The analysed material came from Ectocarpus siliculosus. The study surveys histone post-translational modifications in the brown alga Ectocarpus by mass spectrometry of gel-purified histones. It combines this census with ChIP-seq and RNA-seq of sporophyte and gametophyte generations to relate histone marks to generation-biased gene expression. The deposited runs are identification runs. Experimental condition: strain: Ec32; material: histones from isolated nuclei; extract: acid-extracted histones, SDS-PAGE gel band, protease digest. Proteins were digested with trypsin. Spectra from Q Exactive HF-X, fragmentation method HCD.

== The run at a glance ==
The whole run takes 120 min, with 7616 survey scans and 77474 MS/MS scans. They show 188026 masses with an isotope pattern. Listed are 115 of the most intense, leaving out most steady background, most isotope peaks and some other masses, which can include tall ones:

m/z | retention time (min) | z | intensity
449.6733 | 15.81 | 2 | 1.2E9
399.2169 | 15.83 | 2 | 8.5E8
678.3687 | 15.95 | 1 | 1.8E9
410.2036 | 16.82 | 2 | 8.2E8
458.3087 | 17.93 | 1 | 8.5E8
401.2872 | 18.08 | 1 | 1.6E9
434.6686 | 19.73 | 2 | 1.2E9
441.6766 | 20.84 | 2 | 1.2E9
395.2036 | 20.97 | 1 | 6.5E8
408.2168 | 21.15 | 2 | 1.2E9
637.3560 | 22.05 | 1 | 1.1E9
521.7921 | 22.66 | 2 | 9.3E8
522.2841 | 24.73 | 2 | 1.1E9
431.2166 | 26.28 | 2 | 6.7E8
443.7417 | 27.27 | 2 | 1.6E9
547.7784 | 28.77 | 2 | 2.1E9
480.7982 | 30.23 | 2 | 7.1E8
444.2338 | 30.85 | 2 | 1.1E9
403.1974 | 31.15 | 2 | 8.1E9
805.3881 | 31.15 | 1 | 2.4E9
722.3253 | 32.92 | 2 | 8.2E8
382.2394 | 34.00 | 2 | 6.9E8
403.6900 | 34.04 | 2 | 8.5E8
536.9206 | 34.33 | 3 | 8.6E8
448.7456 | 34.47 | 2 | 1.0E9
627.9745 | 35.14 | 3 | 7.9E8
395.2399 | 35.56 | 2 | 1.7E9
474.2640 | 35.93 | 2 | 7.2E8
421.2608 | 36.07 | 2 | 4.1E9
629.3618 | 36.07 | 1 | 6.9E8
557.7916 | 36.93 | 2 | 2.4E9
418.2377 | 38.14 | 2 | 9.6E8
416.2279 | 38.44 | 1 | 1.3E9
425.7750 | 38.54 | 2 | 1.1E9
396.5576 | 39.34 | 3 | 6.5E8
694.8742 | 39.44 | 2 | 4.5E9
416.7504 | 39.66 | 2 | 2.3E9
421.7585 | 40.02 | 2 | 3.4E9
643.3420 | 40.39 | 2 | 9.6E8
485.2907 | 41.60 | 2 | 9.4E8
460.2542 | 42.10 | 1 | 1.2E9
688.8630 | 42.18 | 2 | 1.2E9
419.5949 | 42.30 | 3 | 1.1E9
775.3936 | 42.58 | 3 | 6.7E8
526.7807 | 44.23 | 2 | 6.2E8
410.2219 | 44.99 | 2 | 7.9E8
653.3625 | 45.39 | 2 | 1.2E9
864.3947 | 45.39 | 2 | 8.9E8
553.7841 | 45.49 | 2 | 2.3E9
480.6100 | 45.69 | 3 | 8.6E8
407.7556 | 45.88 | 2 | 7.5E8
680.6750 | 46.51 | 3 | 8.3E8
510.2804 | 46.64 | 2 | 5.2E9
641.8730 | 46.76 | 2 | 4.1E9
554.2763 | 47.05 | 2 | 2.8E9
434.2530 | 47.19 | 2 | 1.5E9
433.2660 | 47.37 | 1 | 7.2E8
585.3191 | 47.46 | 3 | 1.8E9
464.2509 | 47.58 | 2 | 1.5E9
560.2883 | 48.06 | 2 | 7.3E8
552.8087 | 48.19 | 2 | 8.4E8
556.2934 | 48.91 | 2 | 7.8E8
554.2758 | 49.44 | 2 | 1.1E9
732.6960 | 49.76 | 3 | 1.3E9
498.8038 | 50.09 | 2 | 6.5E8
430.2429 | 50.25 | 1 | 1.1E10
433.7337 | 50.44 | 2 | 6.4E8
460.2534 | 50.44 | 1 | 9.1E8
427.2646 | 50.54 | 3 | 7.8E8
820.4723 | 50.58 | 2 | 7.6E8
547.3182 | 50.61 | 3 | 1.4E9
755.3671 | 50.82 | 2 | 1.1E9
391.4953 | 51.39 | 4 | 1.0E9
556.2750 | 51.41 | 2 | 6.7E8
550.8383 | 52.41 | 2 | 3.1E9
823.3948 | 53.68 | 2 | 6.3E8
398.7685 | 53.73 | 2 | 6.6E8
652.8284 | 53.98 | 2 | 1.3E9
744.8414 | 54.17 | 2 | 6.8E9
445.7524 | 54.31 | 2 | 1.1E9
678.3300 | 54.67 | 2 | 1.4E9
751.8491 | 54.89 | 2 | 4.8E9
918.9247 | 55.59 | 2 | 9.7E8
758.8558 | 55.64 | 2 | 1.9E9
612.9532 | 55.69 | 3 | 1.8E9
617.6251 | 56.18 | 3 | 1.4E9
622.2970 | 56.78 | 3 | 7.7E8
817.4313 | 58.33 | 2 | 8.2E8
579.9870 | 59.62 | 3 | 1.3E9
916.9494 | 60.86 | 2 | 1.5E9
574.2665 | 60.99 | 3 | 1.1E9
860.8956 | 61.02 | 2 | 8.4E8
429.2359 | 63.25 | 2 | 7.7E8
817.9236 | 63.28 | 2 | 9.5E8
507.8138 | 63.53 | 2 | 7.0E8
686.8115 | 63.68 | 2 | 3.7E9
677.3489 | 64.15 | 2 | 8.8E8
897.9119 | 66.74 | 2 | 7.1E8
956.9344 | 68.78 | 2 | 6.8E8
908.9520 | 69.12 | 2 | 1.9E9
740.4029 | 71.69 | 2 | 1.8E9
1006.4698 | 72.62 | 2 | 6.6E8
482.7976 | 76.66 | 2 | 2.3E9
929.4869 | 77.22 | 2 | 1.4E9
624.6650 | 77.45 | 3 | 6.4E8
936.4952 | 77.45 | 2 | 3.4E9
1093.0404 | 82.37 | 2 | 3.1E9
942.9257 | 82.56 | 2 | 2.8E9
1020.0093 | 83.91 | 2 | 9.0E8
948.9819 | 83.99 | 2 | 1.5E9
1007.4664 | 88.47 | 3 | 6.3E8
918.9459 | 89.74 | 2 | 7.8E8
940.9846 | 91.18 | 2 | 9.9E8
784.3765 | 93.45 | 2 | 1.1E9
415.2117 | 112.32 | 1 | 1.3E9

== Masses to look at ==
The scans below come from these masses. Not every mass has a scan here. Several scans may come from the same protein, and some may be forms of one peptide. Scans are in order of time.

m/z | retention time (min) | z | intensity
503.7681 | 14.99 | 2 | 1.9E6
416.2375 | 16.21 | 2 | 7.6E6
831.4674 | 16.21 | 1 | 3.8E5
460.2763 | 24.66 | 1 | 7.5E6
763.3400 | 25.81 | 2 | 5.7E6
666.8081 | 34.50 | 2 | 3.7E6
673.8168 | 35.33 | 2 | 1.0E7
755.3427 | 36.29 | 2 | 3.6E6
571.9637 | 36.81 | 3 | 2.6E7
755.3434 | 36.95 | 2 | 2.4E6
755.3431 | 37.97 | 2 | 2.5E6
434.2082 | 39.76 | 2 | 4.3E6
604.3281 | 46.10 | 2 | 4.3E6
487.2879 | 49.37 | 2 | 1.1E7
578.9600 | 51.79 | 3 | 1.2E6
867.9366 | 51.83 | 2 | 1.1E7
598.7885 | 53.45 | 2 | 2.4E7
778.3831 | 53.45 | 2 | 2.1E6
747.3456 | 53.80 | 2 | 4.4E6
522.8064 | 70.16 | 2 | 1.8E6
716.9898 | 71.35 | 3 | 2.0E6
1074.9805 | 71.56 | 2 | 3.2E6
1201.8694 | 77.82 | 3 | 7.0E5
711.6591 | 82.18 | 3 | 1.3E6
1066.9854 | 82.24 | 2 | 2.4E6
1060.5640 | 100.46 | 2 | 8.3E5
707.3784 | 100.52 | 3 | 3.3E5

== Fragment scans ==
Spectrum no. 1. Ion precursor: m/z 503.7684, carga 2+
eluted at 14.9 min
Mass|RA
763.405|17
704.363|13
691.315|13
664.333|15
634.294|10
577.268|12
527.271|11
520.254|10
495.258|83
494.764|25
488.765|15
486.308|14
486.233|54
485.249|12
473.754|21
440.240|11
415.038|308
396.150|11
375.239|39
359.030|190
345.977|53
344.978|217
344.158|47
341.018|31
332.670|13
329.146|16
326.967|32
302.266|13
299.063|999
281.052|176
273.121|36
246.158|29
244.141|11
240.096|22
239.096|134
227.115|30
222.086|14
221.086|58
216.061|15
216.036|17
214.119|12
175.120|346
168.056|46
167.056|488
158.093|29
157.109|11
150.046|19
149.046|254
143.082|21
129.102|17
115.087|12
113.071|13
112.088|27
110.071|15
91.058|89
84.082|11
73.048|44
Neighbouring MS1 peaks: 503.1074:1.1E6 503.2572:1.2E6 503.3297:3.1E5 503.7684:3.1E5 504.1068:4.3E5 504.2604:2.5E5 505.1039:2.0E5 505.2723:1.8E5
Sequence: SRVHSHQR
Reliability: 0.90
Source protein: Histone H2A (Esi_0306_0031, D7FWI4)
Assigned peaks:
175.12  y1
495.26  parent-NH3++
227.12  b2-NH3
158.09  y1-NH3
112.09  imm(R-NH3)
494.76  parent-H2O++
763.41  y6
110.07  imm(H)
664.33  y5
332.67  y5++
704.36  b6
157.11  y1-H2O
527.27  y4
244.14  b2
440.24  y3

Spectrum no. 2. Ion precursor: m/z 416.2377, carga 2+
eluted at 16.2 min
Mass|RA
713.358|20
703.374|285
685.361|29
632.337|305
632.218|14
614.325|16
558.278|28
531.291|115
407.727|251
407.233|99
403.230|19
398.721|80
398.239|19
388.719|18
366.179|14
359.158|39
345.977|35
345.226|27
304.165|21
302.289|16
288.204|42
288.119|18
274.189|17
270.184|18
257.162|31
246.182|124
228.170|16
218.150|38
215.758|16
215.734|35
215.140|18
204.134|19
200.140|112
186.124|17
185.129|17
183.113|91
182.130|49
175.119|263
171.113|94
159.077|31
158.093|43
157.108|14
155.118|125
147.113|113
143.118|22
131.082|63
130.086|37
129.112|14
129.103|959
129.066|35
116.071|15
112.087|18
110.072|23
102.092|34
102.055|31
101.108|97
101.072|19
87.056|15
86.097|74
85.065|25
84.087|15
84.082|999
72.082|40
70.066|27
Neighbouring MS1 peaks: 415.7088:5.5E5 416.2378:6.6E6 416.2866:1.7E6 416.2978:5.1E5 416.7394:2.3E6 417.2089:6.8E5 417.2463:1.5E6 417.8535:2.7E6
Sequence: KATDAAVR
Reliability: 0.95
Source protein: Uncharacterized protein (Esi_0317_0026, D7FWX5)
Assigned peaks:
84.08  imm(K-NH3)
632.34  y6
703.37  y7
175.12  y1
407.73  parent-NH3++
531.29  y5
200.14  b2
407.23  parent-H2O++
101.11  a1
183.11  b2-NH3
182.13  b2-H2O
158.09  y1-NH3
72.08  imm(V)
359.16  int ATDA
257.16  y2-NH3
685.36  y7-H2O
345.23  y3
112.09  imm(R-NH3)
288.12  int ATD
274.19  y2
614.33  y6-H2O
157.11  y1-H2O

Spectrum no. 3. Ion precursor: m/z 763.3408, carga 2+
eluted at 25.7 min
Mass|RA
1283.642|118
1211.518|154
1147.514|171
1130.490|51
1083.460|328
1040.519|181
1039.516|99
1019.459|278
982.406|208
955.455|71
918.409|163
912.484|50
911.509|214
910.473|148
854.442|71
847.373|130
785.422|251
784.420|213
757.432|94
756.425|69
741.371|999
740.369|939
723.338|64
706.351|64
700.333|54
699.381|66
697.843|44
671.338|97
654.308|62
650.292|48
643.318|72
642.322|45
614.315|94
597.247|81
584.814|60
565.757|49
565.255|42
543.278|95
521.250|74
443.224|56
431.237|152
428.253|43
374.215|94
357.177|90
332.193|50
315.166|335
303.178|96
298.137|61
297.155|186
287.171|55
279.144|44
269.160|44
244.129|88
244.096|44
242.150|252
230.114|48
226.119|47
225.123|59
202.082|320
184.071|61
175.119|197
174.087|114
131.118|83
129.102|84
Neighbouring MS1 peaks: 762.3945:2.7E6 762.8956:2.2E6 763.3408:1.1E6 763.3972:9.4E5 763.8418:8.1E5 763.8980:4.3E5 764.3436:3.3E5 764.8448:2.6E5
Sequence: NSLQTAM[Oxidation]NEM[Oxidation]AQR
Reliability: 0.99
Source protein: Uncharacterized protein (Esi_0317_0026, D7FWX5)
Assigned peaks:
315.17  b3
1083.46  y9
202.08  b2
1019.46  y9-CH4SO
982.41  y8
175.12  y1
297.16  b3-H2O
1147.51  y10-CH4SO
918.41  y8-CH4SO
1211.52  y10
847.37  y7-CH4SO
174.09  a2
303.18  y2
374.22  y3
521.25  y4
184.07  b2-H2O
298.14  b3-NH3
443.22  b4
287.17  a3
700.33  y6-CH4SO
650.29  y5

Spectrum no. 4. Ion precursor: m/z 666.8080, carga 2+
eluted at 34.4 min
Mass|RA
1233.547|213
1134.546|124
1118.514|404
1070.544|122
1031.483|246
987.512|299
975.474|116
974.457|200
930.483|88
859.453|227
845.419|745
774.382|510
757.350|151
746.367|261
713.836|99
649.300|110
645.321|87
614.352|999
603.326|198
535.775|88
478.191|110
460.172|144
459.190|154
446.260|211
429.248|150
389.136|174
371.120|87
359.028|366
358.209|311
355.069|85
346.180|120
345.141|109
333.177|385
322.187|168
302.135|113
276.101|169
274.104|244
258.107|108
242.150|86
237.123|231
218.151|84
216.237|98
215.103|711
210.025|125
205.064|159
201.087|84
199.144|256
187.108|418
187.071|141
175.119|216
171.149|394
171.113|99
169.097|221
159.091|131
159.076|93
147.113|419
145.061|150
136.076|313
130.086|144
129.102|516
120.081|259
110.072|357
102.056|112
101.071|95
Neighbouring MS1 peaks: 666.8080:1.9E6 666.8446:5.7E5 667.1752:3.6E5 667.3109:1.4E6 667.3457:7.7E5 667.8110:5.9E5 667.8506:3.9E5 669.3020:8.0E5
Sequence: VDSGEAC[Carbamidomethyl]PALGEK
Reliability: 0.99
Source protein: Uncharacterized protein (Esi_0317_0026, D7FWX5)
Assigned peaks:
614.35  y6
845.42  y8
215.10  b2
129.10  y1-H2O
774.38  y7
147.11  y1
187.11  a2
1118.51  y11
333.18  y3
1031.48  y10
274.10  int SGE
169.10  int PA
1233.55  y12
446.26  y4
974.46  y9
757.35  y7-NH3
145.06  int SG
130.09  y1-NH3
187.07  int GE
302.14  b3
102.06  imm(E)
345.14  int SGEA
258.11  int GEA
171.11  int LG
159.08  int GE-CO
242.15  int ALG
201.09  int EA

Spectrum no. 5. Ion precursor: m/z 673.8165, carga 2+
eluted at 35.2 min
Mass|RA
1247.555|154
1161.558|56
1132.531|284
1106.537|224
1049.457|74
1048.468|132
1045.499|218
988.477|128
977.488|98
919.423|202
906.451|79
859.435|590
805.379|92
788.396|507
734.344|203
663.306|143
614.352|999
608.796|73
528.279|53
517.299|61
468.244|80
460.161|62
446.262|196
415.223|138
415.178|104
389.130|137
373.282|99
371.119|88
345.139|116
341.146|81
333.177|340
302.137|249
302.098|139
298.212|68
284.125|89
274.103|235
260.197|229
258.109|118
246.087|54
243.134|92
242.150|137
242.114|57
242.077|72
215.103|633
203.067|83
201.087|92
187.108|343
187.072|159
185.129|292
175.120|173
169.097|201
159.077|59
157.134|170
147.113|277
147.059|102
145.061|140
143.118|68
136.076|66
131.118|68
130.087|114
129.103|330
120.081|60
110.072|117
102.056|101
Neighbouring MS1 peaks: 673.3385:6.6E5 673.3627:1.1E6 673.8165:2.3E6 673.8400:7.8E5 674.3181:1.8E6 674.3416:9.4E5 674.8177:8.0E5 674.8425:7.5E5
Relative to scan 4, this peptide measures about 14.02 Da heavier. Shared peaks include scan 4's b2, b3, y1, y3, y4 and y6. Moved by the same mass: scan 4's y7 to 788.40, y8 to 859.44, y9 to 988.48, y10 to 1045.50, y11 to 1132.53.
Sequence: VDSGEAC[Propionamide]PALGEK
Reliability: 0.90
Source protein: Uncharacterized protein (Esi_0317_0026, D7FWX5)
Assigned peaks:
614.35  y6
215.10  b2
859.44  y8
788.40  y7
187.11  a2
333.18  y3
129.10  y1-H2O
185.13  int AL
1132.53  y11
147.11  y1
302.14  b3
274.10  int SGE
1045.50  y10
169.10  int PA
446.26  y4
157.13  int AL-CO
187.07  int GE
1247.56  y12
145.06  int SG
389.13  int DSGE
242.15  int ALG
988.48  y9
258.11  int GEA
345.14  int SGEA
130.09  y1-NH3
102.06  imm(E)
201.09  int EA
284.13  b3-H2O
203.07  int DS
341.15  b4-H2O
468.24  int PALGE
517.30  y5
159.08  int GE-CO

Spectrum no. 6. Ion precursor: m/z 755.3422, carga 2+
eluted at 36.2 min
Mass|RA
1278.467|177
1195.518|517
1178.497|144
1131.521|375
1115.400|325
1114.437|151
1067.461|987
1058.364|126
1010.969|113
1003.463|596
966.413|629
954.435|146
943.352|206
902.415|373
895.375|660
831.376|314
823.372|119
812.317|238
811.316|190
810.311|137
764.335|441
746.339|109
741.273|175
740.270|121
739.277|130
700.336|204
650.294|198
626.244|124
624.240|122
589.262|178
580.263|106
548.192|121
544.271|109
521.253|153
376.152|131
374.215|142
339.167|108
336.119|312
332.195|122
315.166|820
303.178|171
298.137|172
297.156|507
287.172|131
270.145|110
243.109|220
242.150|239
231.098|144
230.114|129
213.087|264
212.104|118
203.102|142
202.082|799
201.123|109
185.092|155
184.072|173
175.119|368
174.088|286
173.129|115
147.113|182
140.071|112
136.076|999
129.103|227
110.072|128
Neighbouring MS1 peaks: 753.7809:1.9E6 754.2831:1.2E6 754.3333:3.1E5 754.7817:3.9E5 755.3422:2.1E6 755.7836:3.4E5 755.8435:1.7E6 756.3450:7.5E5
Compared with scan 3, the neutral mass is about 16.00 Da lighter. Shared peaks include scan 3's b2, b3, y1, y2, y3, y4 and y5. Shifted by that mass: that scan's y8 to 966.41, y9 to 1067.46, y10 to 1195.52.
Sequence: NSLQTAMNEM[Oxidation]AQR
Reliability: 0.99
Source protein: Uncharacterized protein (Esi_0317_0026, D7FWX5)
Assigned peaks:
1067.46  y9
315.17  b3
202.08  b2
895.38  y7
966.41  y8
1003.46  y9-CH4SO
1195.52  y10
297.16  b3-H2O
764.34  y6
1131.52  y10-CH4SO
902.42  y8-CH4SO
175.12  y1
831.38  y7-CH4SO
174.09  a2
242.15  int LQ
700.34  y6-CH4SO
650.29  y5
589.26  y10-H2O++
184.07  b2-H2O
298.14  b3-NH3
303.18  y2
521.25  y4
1178.50  y10-NH3
374.22  y3
287.17  a3
230.11  int QT
212.10  int QT-H2O
173.13  int SL-CO
201.12  int SL
544.27  b5

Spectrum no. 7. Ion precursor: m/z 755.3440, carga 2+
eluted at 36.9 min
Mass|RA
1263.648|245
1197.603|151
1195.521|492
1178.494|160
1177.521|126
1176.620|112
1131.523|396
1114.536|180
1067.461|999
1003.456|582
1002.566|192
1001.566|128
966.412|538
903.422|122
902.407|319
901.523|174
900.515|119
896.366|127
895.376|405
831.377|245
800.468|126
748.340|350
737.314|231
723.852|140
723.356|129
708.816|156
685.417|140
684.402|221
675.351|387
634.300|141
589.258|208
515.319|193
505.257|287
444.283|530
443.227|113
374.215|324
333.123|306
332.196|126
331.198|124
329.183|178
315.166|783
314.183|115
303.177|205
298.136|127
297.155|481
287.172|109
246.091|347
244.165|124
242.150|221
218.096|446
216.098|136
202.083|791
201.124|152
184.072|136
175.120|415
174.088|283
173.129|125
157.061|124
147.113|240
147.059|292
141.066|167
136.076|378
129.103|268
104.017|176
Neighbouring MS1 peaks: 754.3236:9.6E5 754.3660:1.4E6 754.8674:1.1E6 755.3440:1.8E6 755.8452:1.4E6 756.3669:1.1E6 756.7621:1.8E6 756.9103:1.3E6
Same precursor as scan 6. A modification may sit on another residue here, which would move the fragments between the two sites. Shared peaks include that scan's b3, y1, y2, y3, y7, y8, y9 and y10.
Sequence: NSLQTAM[Oxidation]NEMAQR
Reliability: 0.99
Source protein: Uncharacterized protein (Esi_0317_0026, D7FWX5)
Assigned peaks:
1067.46  y9
202.08  b2
315.17  b3
1003.46  y9-CH4SO
966.41  y8
1195.52  y10
297.16  b3-H2O
175.12  y1
895.38  y7
1131.52  y10-CH4SO
748.34  y6
374.22  y3
333.12  int AM[Oxidation]N
505.26  y4
174.09  a2
831.38  y7-CH4SO
242.15  int LQ
589.26  y10-H2O++
303.18  y2
329.18  int SLQ
1178.49  y10-NH3
201.12  int SL
634.30  y5
184.07  b2-H2O
173.13  int SL-CO
443.23  b4
287.17  a3

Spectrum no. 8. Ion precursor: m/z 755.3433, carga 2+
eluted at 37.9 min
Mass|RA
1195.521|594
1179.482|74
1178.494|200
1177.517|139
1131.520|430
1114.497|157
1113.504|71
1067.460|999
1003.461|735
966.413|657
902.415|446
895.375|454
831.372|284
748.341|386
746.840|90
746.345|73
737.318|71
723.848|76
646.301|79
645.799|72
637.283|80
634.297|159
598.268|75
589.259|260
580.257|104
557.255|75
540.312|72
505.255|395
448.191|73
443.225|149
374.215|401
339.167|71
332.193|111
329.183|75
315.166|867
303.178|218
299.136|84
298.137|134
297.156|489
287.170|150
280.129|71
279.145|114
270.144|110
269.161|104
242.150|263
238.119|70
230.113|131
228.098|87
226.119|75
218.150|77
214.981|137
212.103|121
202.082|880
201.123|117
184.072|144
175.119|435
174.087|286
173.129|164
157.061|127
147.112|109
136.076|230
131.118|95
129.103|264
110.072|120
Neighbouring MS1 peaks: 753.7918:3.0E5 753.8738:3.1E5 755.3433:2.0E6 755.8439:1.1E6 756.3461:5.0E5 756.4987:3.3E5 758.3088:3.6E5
Same precursor as scan 7. Recurring here: that scan's y3, y4, y5, y6, y7, y8, y9 and y10.
Sequence: NSLQTAM[Oxidation]NEMAQR
Reliability: 0.99
Source protein: Uncharacterized protein (Esi_0317_0026, D7FWX5)
Assigned peaks:
1067.46  y9
202.08  b2
315.17  b3
1003.46  y9-CH4SO
966.41  y8
1195.52  y10
297.16  b3-H2O
895.38  y7
902.42  y8-CH4SO
175.12  y1
1131.52  y10-CH4SO
374.22  y3
505.26  y4
748.34  y6
174.09  a2
831.37  y7-CH4SO
242.15  int LQ
589.26  y10-H2O++
303.18  y2
1178.49  y10-NH3
173.13  int SL-CO
634.30  y5
287.17  a3
443.23  b4
184.07  b2-H2O
1177.52  y10-H2O
298.14  b3-NH3
230.11  int QT
212.10  int QT-H2O
201.12  int SL
746.84  parent-H2O++ iso1
646.30  y11-H2O++ iso1
598.27  y10++
329.18  int SLQ
448.19  y7++
746.35  parent-H2O++
645.80  y11-H2O++

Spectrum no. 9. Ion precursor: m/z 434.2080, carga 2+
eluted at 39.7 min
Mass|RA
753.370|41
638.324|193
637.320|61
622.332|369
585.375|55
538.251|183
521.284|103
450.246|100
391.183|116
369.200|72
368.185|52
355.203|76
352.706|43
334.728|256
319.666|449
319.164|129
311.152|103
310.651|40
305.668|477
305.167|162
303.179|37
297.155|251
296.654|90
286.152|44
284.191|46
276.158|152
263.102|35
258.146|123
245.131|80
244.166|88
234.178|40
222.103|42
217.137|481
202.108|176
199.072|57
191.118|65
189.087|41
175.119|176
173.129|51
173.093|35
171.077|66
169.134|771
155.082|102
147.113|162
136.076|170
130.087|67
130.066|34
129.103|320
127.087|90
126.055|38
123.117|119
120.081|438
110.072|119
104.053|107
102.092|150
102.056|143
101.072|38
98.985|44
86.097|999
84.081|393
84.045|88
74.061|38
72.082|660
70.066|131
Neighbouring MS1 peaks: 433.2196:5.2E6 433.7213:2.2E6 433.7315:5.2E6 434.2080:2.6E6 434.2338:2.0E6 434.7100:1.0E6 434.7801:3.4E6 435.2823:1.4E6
Sequence: ESIFDEK
Reliability: 0.75
Source protein: Uncharacterized protein (Esi_0317_0026, D7FWX5), if the peptide is right
Assigned peaks:
86.10  imm(L/I)
120.08  imm(F)
84.08  imm(K-NH3)
129.10  y1-H2O
538.25  y4
147.11  y1
276.16  y2
102.06  a1
258.15  y2-H2O
391.18  y3
84.05  imm(E-H2O)
130.09  y1-NH3
199.07  b2-H2O
189.09  a2
Another precursor seems to contribute: LMTAFQR (2+), giving y1 175.12, b2 245.13, y2 303.18, y3 450.25, y4 521.28, y5 622.33, y6 753.37

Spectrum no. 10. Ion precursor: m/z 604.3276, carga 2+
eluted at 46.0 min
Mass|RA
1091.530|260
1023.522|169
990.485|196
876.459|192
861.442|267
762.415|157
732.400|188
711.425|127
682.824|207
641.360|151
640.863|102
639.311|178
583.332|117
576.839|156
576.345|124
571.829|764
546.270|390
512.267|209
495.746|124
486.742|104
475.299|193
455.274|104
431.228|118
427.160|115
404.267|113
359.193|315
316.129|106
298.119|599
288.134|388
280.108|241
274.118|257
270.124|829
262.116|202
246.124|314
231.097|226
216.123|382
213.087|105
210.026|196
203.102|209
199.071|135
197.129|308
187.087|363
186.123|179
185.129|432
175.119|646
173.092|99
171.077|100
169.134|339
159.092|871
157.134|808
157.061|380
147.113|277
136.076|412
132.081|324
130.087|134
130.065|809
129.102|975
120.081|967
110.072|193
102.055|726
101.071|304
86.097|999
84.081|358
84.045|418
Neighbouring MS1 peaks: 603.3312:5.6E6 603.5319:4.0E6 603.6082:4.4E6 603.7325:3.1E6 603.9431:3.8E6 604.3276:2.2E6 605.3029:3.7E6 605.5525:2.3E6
Sequence: no confident match
Some peaks fit a peptide that may have been co-isolated: EWESWTEEEQATKR (3+), giving y1 175.12, b2 316.13, y4 475.30, y6 732.40, y7 861.44, y8 990.49, y9 1091.53

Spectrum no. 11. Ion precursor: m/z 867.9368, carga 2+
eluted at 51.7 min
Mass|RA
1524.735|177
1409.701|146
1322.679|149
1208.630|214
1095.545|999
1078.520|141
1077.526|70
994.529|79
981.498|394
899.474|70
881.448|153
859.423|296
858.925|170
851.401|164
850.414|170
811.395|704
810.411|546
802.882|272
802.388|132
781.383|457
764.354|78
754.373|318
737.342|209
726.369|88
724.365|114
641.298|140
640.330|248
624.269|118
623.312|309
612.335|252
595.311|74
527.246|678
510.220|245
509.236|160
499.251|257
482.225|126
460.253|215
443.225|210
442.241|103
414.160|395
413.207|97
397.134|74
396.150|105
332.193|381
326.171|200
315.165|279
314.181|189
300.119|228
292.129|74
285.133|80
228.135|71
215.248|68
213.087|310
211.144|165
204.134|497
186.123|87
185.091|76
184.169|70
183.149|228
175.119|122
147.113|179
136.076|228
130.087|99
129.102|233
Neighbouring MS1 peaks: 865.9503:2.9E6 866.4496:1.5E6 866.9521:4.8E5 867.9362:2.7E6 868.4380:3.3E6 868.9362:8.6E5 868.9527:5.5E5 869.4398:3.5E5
Sequence: IPDSNINLSGTYQQGK
Reliability: 0.99
Source protein: Uncharacterized protein (Esi_0317_0026, D7FWX5)
Assigned peaks:
1095.55  y10
811.40  y15++
527.25  b5
204.13  y2
781.38  y7
414.16  int PDSN
981.50  y9
332.19  y3
754.37  b7
213.09  int PD
623.31  y5
859.42  parent-NH3++
315.17  y3-NH3
802.88  y15-NH3++
499.25  a5
612.34  a6
640.33  b6
510.22  b5-NH3
129.10  y1-H2O
183.15  a2
300.12  int PDS
136.08  imm(Y)
460.25  y4
1208.63  y11
443.23  y4-NH3
737.34  b7-NH3
326.17  b3
314.18  y3-H2O
147.11  y1
1524.74  y14
858.93  parent-H2O++
211.14  b2
509.24  b5-H2O
1322.68  y12
1409.70  y13
1078.52  y10-NH3
802.39  y15-H2O++
724.37  y6
442.24  y4-H2O
130.09  y1-NH3
413.21  b4
186.12  y2-H2O
764.35  y7-NH3
185.09  int PD-CO
292.13  int YQ
228.14  int NI
1077.53  y10-H2O

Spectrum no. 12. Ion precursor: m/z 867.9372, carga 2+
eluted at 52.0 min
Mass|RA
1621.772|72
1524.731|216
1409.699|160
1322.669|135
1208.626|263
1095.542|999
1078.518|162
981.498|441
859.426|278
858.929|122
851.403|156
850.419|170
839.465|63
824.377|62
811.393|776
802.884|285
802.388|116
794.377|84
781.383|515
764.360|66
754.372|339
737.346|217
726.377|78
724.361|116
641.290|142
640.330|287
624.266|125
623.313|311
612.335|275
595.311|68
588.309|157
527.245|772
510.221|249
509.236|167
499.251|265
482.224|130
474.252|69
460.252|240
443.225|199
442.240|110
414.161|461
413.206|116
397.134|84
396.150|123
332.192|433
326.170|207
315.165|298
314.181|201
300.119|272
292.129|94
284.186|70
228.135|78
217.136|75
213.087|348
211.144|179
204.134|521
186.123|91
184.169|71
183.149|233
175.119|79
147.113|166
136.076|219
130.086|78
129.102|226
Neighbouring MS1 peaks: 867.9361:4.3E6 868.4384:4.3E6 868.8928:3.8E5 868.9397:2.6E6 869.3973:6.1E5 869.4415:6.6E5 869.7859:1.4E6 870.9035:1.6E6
The same precursor as scan 11 and at about the same time. Shared peaks include that scan's y7, y9, y10, y11, y12, y13, y14 and y15++.
Sequence: IPDSNINLSGTYQQGK
Reliability: 0.98
Source protein: Uncharacterized protein (Esi_0317_0026, D7FWX5)
Assigned peaks:
1095.54  y10
811.39  y15++
527.25  b5
204.13  y2
781.38  y7
414.16  int PDSN
981.50  y9
332.19  y3
213.09  int PD
754.37  b7
623.31  y5
315.17  y3-NH3
640.33  b6
802.88  y15-NH3++
859.43  parent-NH3++
612.34  a6
300.12  int PDS
499.25  a5
1208.63  y11
510.22  b5-NH3
460.25  y4
183.15  a2
129.10  y1-H2O
136.08  imm(Y)
737.35  b7-NH3
1524.73  y14
326.17  b3
314.18  y3-H2O
443.23  y4-NH3
211.14  b2
509.24  b5-H2O
147.11  y1
1078.52  y10-NH3
1409.70  y13
641.29  int PDSNIN
1322.67  y12
858.93  parent-H2O++
413.21  b4
802.39  y15-H2O++
724.36  y6
442.24  y4-H2O
292.13  int YQ
186.12  y2-H2O
228.14  int NI
130.09  y1-NH3
726.38  a7
1621.77  y15
764.36  y7-NH3

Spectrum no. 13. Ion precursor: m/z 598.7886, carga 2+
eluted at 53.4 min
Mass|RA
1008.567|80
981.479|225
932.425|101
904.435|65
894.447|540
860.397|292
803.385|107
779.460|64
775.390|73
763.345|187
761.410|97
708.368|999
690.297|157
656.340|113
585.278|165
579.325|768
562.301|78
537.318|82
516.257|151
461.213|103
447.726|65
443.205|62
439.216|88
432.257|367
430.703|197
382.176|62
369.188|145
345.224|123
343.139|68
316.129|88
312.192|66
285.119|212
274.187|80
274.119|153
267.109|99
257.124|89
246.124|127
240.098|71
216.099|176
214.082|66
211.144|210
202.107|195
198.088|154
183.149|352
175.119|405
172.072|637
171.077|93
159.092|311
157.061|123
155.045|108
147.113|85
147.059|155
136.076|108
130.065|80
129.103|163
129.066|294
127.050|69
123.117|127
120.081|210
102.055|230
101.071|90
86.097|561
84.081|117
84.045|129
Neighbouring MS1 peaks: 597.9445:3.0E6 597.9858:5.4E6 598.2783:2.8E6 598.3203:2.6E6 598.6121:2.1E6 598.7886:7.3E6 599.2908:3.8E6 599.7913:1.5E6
Sequence: AGSSWEFSAVR
Reliability: 0.99
Source protein: Uncharacterized protein (Esi_0317_0026, D7FWX5)
Assigned peaks:
708.37  y6
579.33  y5
894.45  y7
175.12  y1
432.26  y4
159.09  imm(W)
129.07  b2
102.06  imm(E)
981.48  y8
285.12  b4-H2O
120.08  imm(F)
216.10  b3
198.09  b3-H2O
274.12  int SW
84.05  imm(E-H2O)
246.12  int SW-CO
345.22  y3
101.07  a2
439.22  y7-NH3++
316.13  int WE
274.19  y2
562.30  y5-NH3
447.73  y7++

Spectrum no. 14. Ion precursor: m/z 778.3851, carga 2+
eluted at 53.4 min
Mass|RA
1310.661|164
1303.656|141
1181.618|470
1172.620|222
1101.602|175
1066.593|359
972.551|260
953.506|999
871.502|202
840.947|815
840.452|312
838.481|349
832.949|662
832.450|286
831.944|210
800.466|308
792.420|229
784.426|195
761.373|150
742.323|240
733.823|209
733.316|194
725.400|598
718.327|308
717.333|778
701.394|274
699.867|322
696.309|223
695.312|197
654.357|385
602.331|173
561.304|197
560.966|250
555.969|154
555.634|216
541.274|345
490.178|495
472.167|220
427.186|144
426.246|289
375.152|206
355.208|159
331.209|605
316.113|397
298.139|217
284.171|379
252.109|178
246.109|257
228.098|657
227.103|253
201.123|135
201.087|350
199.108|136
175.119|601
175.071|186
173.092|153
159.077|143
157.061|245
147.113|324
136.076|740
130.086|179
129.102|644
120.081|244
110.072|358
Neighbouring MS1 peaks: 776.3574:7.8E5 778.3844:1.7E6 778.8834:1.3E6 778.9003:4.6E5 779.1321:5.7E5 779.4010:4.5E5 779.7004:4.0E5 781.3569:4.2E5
Sequence: no peptide assigned

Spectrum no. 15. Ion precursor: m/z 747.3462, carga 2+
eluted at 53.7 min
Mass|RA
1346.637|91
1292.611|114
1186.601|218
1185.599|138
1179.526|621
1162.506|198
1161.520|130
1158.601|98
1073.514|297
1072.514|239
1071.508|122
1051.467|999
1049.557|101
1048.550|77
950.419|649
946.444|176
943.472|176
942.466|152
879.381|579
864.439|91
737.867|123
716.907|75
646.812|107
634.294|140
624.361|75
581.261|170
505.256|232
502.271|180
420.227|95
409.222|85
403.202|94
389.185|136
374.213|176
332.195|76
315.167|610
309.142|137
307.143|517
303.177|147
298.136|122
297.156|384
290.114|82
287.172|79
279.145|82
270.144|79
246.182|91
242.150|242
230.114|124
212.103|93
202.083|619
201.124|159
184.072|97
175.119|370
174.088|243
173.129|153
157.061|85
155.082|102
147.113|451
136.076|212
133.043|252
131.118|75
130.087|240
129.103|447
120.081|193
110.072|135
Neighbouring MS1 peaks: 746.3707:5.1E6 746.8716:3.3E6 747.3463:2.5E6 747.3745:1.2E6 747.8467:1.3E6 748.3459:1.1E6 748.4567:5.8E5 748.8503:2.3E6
Compared with scan 6, the neutral mass is about 15.99 Da lighter. Shared peaks include that scan's b2, b3, y1, y2 and y3. Moved by the same mass: that scan's y4 to 505.26, y5 to 634.29, y7 to 879.38, y8 to 950.42, y9 to 1051.47.
Sequence: NSLQTAMNEMAQR
Reliability: 0.99
Source protein: Uncharacterized protein (Esi_0317_0026, D7FWX5)
Assigned peaks:
1051.47  y9
950.42  y8
1179.53  y10
202.08  b2
315.17  b3
879.38  y7
297.16  b3-H2O
175.12  y1
174.09  a2
242.15  int LQ
505.26  y4
1162.51  y10-NH3
374.21  y3
581.26  y10-H2O++
201.12  int SL
173.13  int SL-CO
303.18  y2
634.29  y5
1161.52  y10-H2O
230.11  int QT
1292.61  y11
646.81  y11++
184.07  b2-H2O
212.10  int QT-H2O
287.17  a3

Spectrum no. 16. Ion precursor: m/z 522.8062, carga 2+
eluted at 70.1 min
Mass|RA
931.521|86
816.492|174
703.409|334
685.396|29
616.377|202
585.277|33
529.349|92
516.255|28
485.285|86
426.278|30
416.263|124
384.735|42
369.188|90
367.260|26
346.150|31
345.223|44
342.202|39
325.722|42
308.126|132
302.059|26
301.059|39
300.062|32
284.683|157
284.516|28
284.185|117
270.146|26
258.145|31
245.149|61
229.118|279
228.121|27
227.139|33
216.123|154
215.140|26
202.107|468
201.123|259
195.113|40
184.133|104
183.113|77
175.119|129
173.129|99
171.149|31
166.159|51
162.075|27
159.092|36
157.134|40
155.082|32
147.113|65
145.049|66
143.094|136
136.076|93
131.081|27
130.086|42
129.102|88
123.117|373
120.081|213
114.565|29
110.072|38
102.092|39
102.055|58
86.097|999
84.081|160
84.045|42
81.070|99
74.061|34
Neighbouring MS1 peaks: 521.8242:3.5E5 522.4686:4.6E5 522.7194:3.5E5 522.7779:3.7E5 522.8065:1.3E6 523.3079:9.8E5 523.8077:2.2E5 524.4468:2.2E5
Sequence: LDLSSLAAVR
Reliability: 0.99
Source protein: Uncharacterized protein (Esi_0008_0150, D7G717)
Assigned peaks:
86.10  imm(L/I)
703.41  y7
229.12  b2
201.12  a2
616.38  y6
816.49  y8
175.12  y1
416.26  y4
529.35  y5
931.52  y9
345.22  y3
342.20  b3
685.40  y7-H2O

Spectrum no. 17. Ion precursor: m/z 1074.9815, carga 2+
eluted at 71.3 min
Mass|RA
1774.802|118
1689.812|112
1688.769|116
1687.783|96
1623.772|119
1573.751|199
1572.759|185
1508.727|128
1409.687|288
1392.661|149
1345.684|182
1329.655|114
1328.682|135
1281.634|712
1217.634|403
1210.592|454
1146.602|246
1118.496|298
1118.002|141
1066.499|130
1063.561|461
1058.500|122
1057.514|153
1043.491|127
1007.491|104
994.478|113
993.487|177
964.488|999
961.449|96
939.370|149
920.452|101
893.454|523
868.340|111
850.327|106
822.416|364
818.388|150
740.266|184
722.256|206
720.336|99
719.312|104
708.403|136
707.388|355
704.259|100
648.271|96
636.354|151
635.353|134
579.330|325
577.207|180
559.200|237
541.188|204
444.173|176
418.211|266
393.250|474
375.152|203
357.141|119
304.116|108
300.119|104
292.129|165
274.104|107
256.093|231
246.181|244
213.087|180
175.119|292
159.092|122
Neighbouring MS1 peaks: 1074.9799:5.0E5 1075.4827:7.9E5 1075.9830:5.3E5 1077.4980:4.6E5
Sequence: GSETSDYQAM[Oxidation]VAADQWFVK
Reliability: 0.99
Source protein: Uncharacterized protein (Esi_0317_0026, D7FWX5)
Assigned peaks:
964.49  y8
1281.63  y11
893.45  y7
393.25  y3
1063.56  y9
1210.59  y10
1217.63  y11-CH4SO
822.42  y6
707.39  y5
579.33  y4
1409.69  y12
1146.60  y10-CH4SO
246.18  y2
559.20  b6-H2O
256.09  b3-H2O
722.26  b7-H2O
375.15  b4
1573.75  y13 iso1
1572.76  y13
740.27  b7
1345.68  y12-CH4SO
577.21  b6
444.17  b5-H2O
292.13  int YQ
939.37  b9
1392.66  y12-NH3
159.09  imm(W)
1623.77  y14-CH4SO
357.14  b4-H2O
1774.80  y15
868.34  b8
304.12  int TSD
274.10  b3
850.33  b8-H2O
1687.78  y14

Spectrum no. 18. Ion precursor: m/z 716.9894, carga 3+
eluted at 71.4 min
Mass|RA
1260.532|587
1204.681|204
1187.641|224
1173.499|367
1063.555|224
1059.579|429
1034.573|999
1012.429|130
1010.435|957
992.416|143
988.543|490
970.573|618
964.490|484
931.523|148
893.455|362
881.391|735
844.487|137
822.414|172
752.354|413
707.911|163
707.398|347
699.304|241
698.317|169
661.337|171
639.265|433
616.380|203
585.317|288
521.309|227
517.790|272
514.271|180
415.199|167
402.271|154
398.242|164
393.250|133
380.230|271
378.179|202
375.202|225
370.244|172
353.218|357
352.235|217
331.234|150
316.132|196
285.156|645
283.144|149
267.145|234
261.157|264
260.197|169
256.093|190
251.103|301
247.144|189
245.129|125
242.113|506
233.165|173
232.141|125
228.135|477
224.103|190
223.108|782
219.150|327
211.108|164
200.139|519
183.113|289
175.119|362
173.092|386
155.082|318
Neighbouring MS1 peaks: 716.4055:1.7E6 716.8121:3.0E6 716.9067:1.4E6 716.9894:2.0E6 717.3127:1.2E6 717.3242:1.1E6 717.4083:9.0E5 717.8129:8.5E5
The same neutral mass as scan 17, at another charge and at about the same time. The peaks in common include that scan's y3, y5, y6, y7, y8 and y9.
Sequence: GSETSDYQAM[Oxidation]VAADQWFVK
Reliability: 0.90
Source protein: Uncharacterized protein (Esi_0317_0026, D7FWX5)
Assigned peaks:
964.49  y8
893.46  y7
707.40  y5
1063.56  y9
256.09  b3-H2O
822.41  y6
393.25  y3

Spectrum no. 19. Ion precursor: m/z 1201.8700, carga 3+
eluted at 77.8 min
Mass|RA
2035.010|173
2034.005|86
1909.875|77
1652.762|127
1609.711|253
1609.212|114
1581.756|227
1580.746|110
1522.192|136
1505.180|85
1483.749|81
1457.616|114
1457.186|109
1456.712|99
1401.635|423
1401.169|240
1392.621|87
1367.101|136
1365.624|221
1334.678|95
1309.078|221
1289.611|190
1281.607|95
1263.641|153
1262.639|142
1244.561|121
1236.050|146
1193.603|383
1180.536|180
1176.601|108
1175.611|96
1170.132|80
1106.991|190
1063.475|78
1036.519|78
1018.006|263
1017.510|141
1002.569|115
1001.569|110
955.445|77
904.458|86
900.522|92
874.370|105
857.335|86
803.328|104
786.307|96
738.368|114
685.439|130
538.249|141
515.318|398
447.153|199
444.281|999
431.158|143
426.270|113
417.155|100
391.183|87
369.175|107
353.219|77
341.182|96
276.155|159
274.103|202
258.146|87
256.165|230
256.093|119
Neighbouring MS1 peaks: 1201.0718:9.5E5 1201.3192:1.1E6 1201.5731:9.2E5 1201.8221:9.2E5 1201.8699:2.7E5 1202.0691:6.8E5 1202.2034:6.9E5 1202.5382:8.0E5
Sequence: ADSIC[Propionamide]NQALEQFSTDAADTENDPTKESIFDEK
Reliability: 0.90
Source protein: Uncharacterized protein (Esi_0317_0026, D7FWX5)
Assigned peaks:
1193.60  y10
1609.71  y28++ iso1
1365.62  y24++
1309.08  y23++
274.10  b3
1106.99  y20++
1180.54  y21++
276.16  y2
1236.05  y22-NH3++
538.25  y4
1522.19  y27++
1652.76  y14
1244.56  b11
256.09  b3-H2O
738.37  y6
1609.21  y28++
369.18  b4-H2O
874.37  b8
803.33  b7
417.16  int C[Propionamide]NQ
1175.61  y10-H2O
786.31  b7-NH3
1392.62  y25-NH3++
391.18  y3
258.15  y2-H2O
857.34  b8-NH3
1063.48  y19++
1909.88  y17
955.45  y17++

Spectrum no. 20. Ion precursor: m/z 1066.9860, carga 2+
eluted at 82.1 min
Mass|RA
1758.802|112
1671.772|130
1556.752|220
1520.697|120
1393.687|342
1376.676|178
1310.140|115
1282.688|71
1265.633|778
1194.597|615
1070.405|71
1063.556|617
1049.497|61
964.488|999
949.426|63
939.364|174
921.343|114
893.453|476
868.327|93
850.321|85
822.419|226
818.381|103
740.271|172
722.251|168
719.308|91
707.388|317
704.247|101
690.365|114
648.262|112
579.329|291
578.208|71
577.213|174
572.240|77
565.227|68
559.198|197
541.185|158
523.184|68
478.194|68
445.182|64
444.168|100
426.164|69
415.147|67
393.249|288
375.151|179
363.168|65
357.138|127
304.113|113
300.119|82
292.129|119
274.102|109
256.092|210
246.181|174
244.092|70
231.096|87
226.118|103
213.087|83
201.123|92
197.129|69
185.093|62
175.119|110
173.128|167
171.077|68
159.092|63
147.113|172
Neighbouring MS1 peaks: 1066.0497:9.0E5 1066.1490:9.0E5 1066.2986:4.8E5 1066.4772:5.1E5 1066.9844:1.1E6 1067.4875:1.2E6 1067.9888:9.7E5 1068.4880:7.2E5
Compared with scan 18, the neutral mass is about 15.99 Da lighter. The peaks in common include that scan's y3, y5, y6, y7, y8 and y9.
Sequence: GSETSDYQAMVAADQWFVK
Reliability: 0.99
Source protein: Uncharacterized protein (Esi_0317_0026, D7FWX5)
Assigned peaks:
964.49  y8
1265.63  y11
1063.56  y9
1194.60  y10
893.45  y7
1393.69  y12
707.39  y5
579.33  y4
393.25  y3
822.42  y6
1556.75  y13
256.09  b3-H2O
559.20  b6-H2O
375.15  b4
1376.68  y12-NH3
577.21  b6
246.18  y2
939.36  b9
147.11  y1
740.27  b7
1671.77  y14
357.14  b4-H2O
292.13  int YQ
690.37  y5-NH3
304.11  int TSD
1758.80  y15
274.10  b3
444.17  b5-H2O
868.33  b8
231.10  int ET
850.32  b8-H2O
213.09  int ET-H2O
1070.41  b10
244.09  int DQ
478.19  int DYQA
363.17  int YQA
159.09  imm(W)

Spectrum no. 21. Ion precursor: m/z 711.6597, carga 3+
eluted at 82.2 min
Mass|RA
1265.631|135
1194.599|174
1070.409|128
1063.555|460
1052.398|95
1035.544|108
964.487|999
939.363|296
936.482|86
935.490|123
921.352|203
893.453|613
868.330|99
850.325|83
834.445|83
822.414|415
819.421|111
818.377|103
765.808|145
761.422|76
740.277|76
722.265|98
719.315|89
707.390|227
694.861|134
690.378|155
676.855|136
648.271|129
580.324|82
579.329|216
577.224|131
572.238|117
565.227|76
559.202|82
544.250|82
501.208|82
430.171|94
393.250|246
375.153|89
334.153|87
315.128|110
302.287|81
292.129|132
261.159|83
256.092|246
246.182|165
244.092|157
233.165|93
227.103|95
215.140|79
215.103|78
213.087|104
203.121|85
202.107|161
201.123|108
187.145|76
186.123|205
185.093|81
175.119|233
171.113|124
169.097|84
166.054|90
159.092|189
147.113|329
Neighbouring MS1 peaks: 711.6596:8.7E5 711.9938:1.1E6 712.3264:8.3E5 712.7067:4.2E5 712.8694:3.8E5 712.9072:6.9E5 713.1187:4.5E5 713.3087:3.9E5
Same neutral mass as scan 20, at another charge and at about the same time. Recurring here: that scan's y4, y5, y6, y7, y8, y9, y10 and y11.
Sequence: GSETSDYQAMVAADQWFVK
Reliability: 0.99
Source protein: Uncharacterized protein (Esi_0317_0026, D7FWX5)
Assigned peaks:
964.49  y8
893.45  y7
1063.56  y9
822.41  y6
147.11  y1
939.36  b9
393.25  y3
256.09  b3-H2O
707.39  y5
579.33  y4
921.35  b9-H2O
159.09  imm(W)
1194.60  y10
246.18  y2
244.09  int DQ
1265.63  y11
292.13  int YQ
1070.41  b10
171.11  int VA
315.13  int ADQ
868.33  b8
722.27  b7-H2O
1052.40  b10-H2O
430.17  int DQW
375.15  b4
334.15  int WF
850.33  b8-H2O
559.20  b6-H2O
501.21  int ADQW
740.28  b7

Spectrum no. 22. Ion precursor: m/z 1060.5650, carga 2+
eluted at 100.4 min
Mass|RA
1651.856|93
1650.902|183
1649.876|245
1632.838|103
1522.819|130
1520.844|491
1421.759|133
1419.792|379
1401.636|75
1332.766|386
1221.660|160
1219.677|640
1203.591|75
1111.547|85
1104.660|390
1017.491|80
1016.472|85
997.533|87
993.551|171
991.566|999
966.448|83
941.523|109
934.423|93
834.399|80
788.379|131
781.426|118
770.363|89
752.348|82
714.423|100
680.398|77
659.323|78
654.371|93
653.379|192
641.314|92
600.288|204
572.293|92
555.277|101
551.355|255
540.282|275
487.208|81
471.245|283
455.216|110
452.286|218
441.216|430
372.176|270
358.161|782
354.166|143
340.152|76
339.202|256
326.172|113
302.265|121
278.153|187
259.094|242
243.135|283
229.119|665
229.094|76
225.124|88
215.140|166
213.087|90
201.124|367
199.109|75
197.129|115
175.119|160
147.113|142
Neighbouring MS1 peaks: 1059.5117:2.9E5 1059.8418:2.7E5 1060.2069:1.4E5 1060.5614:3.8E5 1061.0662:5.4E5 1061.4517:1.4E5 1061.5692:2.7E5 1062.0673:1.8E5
Sequence: VEELETSLDLPLQLVYMK
Reliability: 0.99
Source protein: Uncharacterized protein (Esi_0317_0026, D7FWX5)
Assigned peaks:
991.57  y8
358.16  b3
229.12  b2
1219.68  y10
1520.84  y13
441.22  y3
1104.66  y9
1332.77  y11
1419.79  y12
201.12  a2
243.14  int EL
471.25  b4
540.28  y4
372.18  int EEL
339.20  int PLQ
551.36  int PLQLV
1649.88  y14
259.09  int EE
452.29  int LPLQ
600.29  b5
278.15  y2
215.14  int EL-CO
354.17  int EEL-H2O
147.11  y1
781.43  y6
326.17  int DLP
1632.84  y14-NH3
714.42  int PLQLVY
572.29  a5
770.36  b7-H2O
225.12  int EL-H2O
1111.55  b10-H2O
1016.47  b9
340.15  b3-H2O

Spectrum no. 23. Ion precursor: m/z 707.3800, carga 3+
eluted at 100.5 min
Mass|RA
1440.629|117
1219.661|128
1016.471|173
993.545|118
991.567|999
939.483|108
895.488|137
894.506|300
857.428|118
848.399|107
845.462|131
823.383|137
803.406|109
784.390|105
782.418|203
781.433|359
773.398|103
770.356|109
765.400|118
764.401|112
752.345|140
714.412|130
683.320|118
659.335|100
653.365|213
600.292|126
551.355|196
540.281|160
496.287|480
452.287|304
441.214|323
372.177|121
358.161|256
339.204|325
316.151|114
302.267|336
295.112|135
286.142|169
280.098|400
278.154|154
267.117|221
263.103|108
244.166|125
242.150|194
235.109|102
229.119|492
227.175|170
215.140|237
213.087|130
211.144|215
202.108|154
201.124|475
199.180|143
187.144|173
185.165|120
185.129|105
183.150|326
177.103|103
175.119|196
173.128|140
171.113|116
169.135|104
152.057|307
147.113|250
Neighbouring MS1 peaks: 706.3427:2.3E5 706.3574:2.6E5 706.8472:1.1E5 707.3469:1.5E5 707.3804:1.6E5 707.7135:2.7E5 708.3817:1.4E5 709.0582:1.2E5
The same neutral mass as scan 22, in a different charge state and at about the same time. The peaks in common include scan 22's b9, y1, y2, y3, y4, y6, y8 and y10.
Sequence: VEELETSLDLPLQLVYMK
Reliability: 0.99
Source protein: Uncharacterized protein (Esi_0317_0026, D7FWX5)
Assigned peaks:
991.57  y8
229.12  b2
496.29  y8++
201.12  a2
781.43  y6
183.15  int LP-CO
339.20  int PLQ
441.21  y3
452.29  int LPLQ
894.51  y7
358.16  b3
147.11  y1
267.12  int YM-CO
211.14  int LP
653.37  y5
551.36  int PLQLV
242.15  int LQ
1016.47  b9
540.28  y4
278.15  y2
295.11  int YM
1219.66  y10
600.29  b5
372.18  int EEL
683.32  b6-H2O
316.15  int SLD
764.40  y6-NH3
770.36  b7-H2O

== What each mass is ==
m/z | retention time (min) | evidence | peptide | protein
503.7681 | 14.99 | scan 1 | SRVHSHQR | Histone H2A (D7FWI4)
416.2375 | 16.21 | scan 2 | KATDAAVR | Uncharacterized protein (D7FWX5)
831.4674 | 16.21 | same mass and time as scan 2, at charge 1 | KATDAAVR | Uncharacterized protein (D7FWX5)
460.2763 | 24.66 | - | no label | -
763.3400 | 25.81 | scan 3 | NSLQTAM[Oxidation]NEM[Oxidation]AQR | Uncharacterized protein (D7FWX5)
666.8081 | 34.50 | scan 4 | VDSGEAC[Carbamidomethyl]PALGEK | Uncharacterized protein (D7FWX5)
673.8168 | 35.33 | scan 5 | VDSGEAC[Propionamide]PALGEK | Uncharacterized protein (D7FWX5)
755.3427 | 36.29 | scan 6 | NSLQTAMNEM[Oxidation]AQR | Uncharacterized protein (D7FWX5)
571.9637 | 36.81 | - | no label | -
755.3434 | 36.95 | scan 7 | NSLQTAM[Oxidation]NEMAQR | Uncharacterized protein (D7FWX5)
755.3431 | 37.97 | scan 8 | NSLQTAM[Oxidation]NEMAQR | Uncharacterized protein (D7FWX5)
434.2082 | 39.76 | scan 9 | ESIFDEK (uncertain) | Uncharacterized protein (D7FWX5), if the peptide is right
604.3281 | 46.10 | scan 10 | no label | -
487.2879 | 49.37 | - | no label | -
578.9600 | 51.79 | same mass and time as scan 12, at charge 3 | IPDSNINLSGTYQQGK | Uncharacterized protein (D7FWX5)
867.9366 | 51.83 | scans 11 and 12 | IPDSNINLSGTYQQGK | Uncharacterized protein (D7FWX5)
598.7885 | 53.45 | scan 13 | AGSSWEFSAVR | Uncharacterized protein (D7FWX5)
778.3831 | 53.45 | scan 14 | no label | -
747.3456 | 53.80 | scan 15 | NSLQTAMNEMAQR | Uncharacterized protein (D7FWX5)
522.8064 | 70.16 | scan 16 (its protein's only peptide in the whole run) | LDLSSLAAVR | Uncharacterized protein (D7G717) (rests on one peptide)
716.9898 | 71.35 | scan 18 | GSETSDYQAM[Oxidation]VAADQWFVK | Uncharacterized protein (D7FWX5)
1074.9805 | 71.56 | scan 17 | GSETSDYQAM[Oxidation]VAADQWFVK | Uncharacterized protein (D7FWX5)
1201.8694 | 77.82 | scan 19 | ADSIC[Propionamide]NQALEQFSTDAADTENDPTKESIFDEK | Uncharacterized protein (D7FWX5)
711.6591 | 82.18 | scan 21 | GSETSDYQAMVAADQWFVK | Uncharacterized protein (D7FWX5)
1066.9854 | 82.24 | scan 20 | GSETSDYQAMVAADQWFVK | Uncharacterized protein (D7FWX5)
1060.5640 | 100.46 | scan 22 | VEELETSLDLPLQLVYMK | Uncharacterized protein (D7FWX5)
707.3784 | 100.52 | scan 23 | VEELETSLDLPLQLVYMK | Uncharacterized protein (D7FWX5)

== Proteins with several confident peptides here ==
- Scans 2, 3, 4, 5, 6, 7, 8, 11, 12, 13, 15, 17, 18, 19, 20, 21, 22 and 23: 8 peptides of Uncharacterized protein (Esi_0317_0026, D7FWX5). These scans cover residues 52-114, 133-151, 159-182, 185-192 and 234-249 of its 287 residues. Scan 9 may belong here too.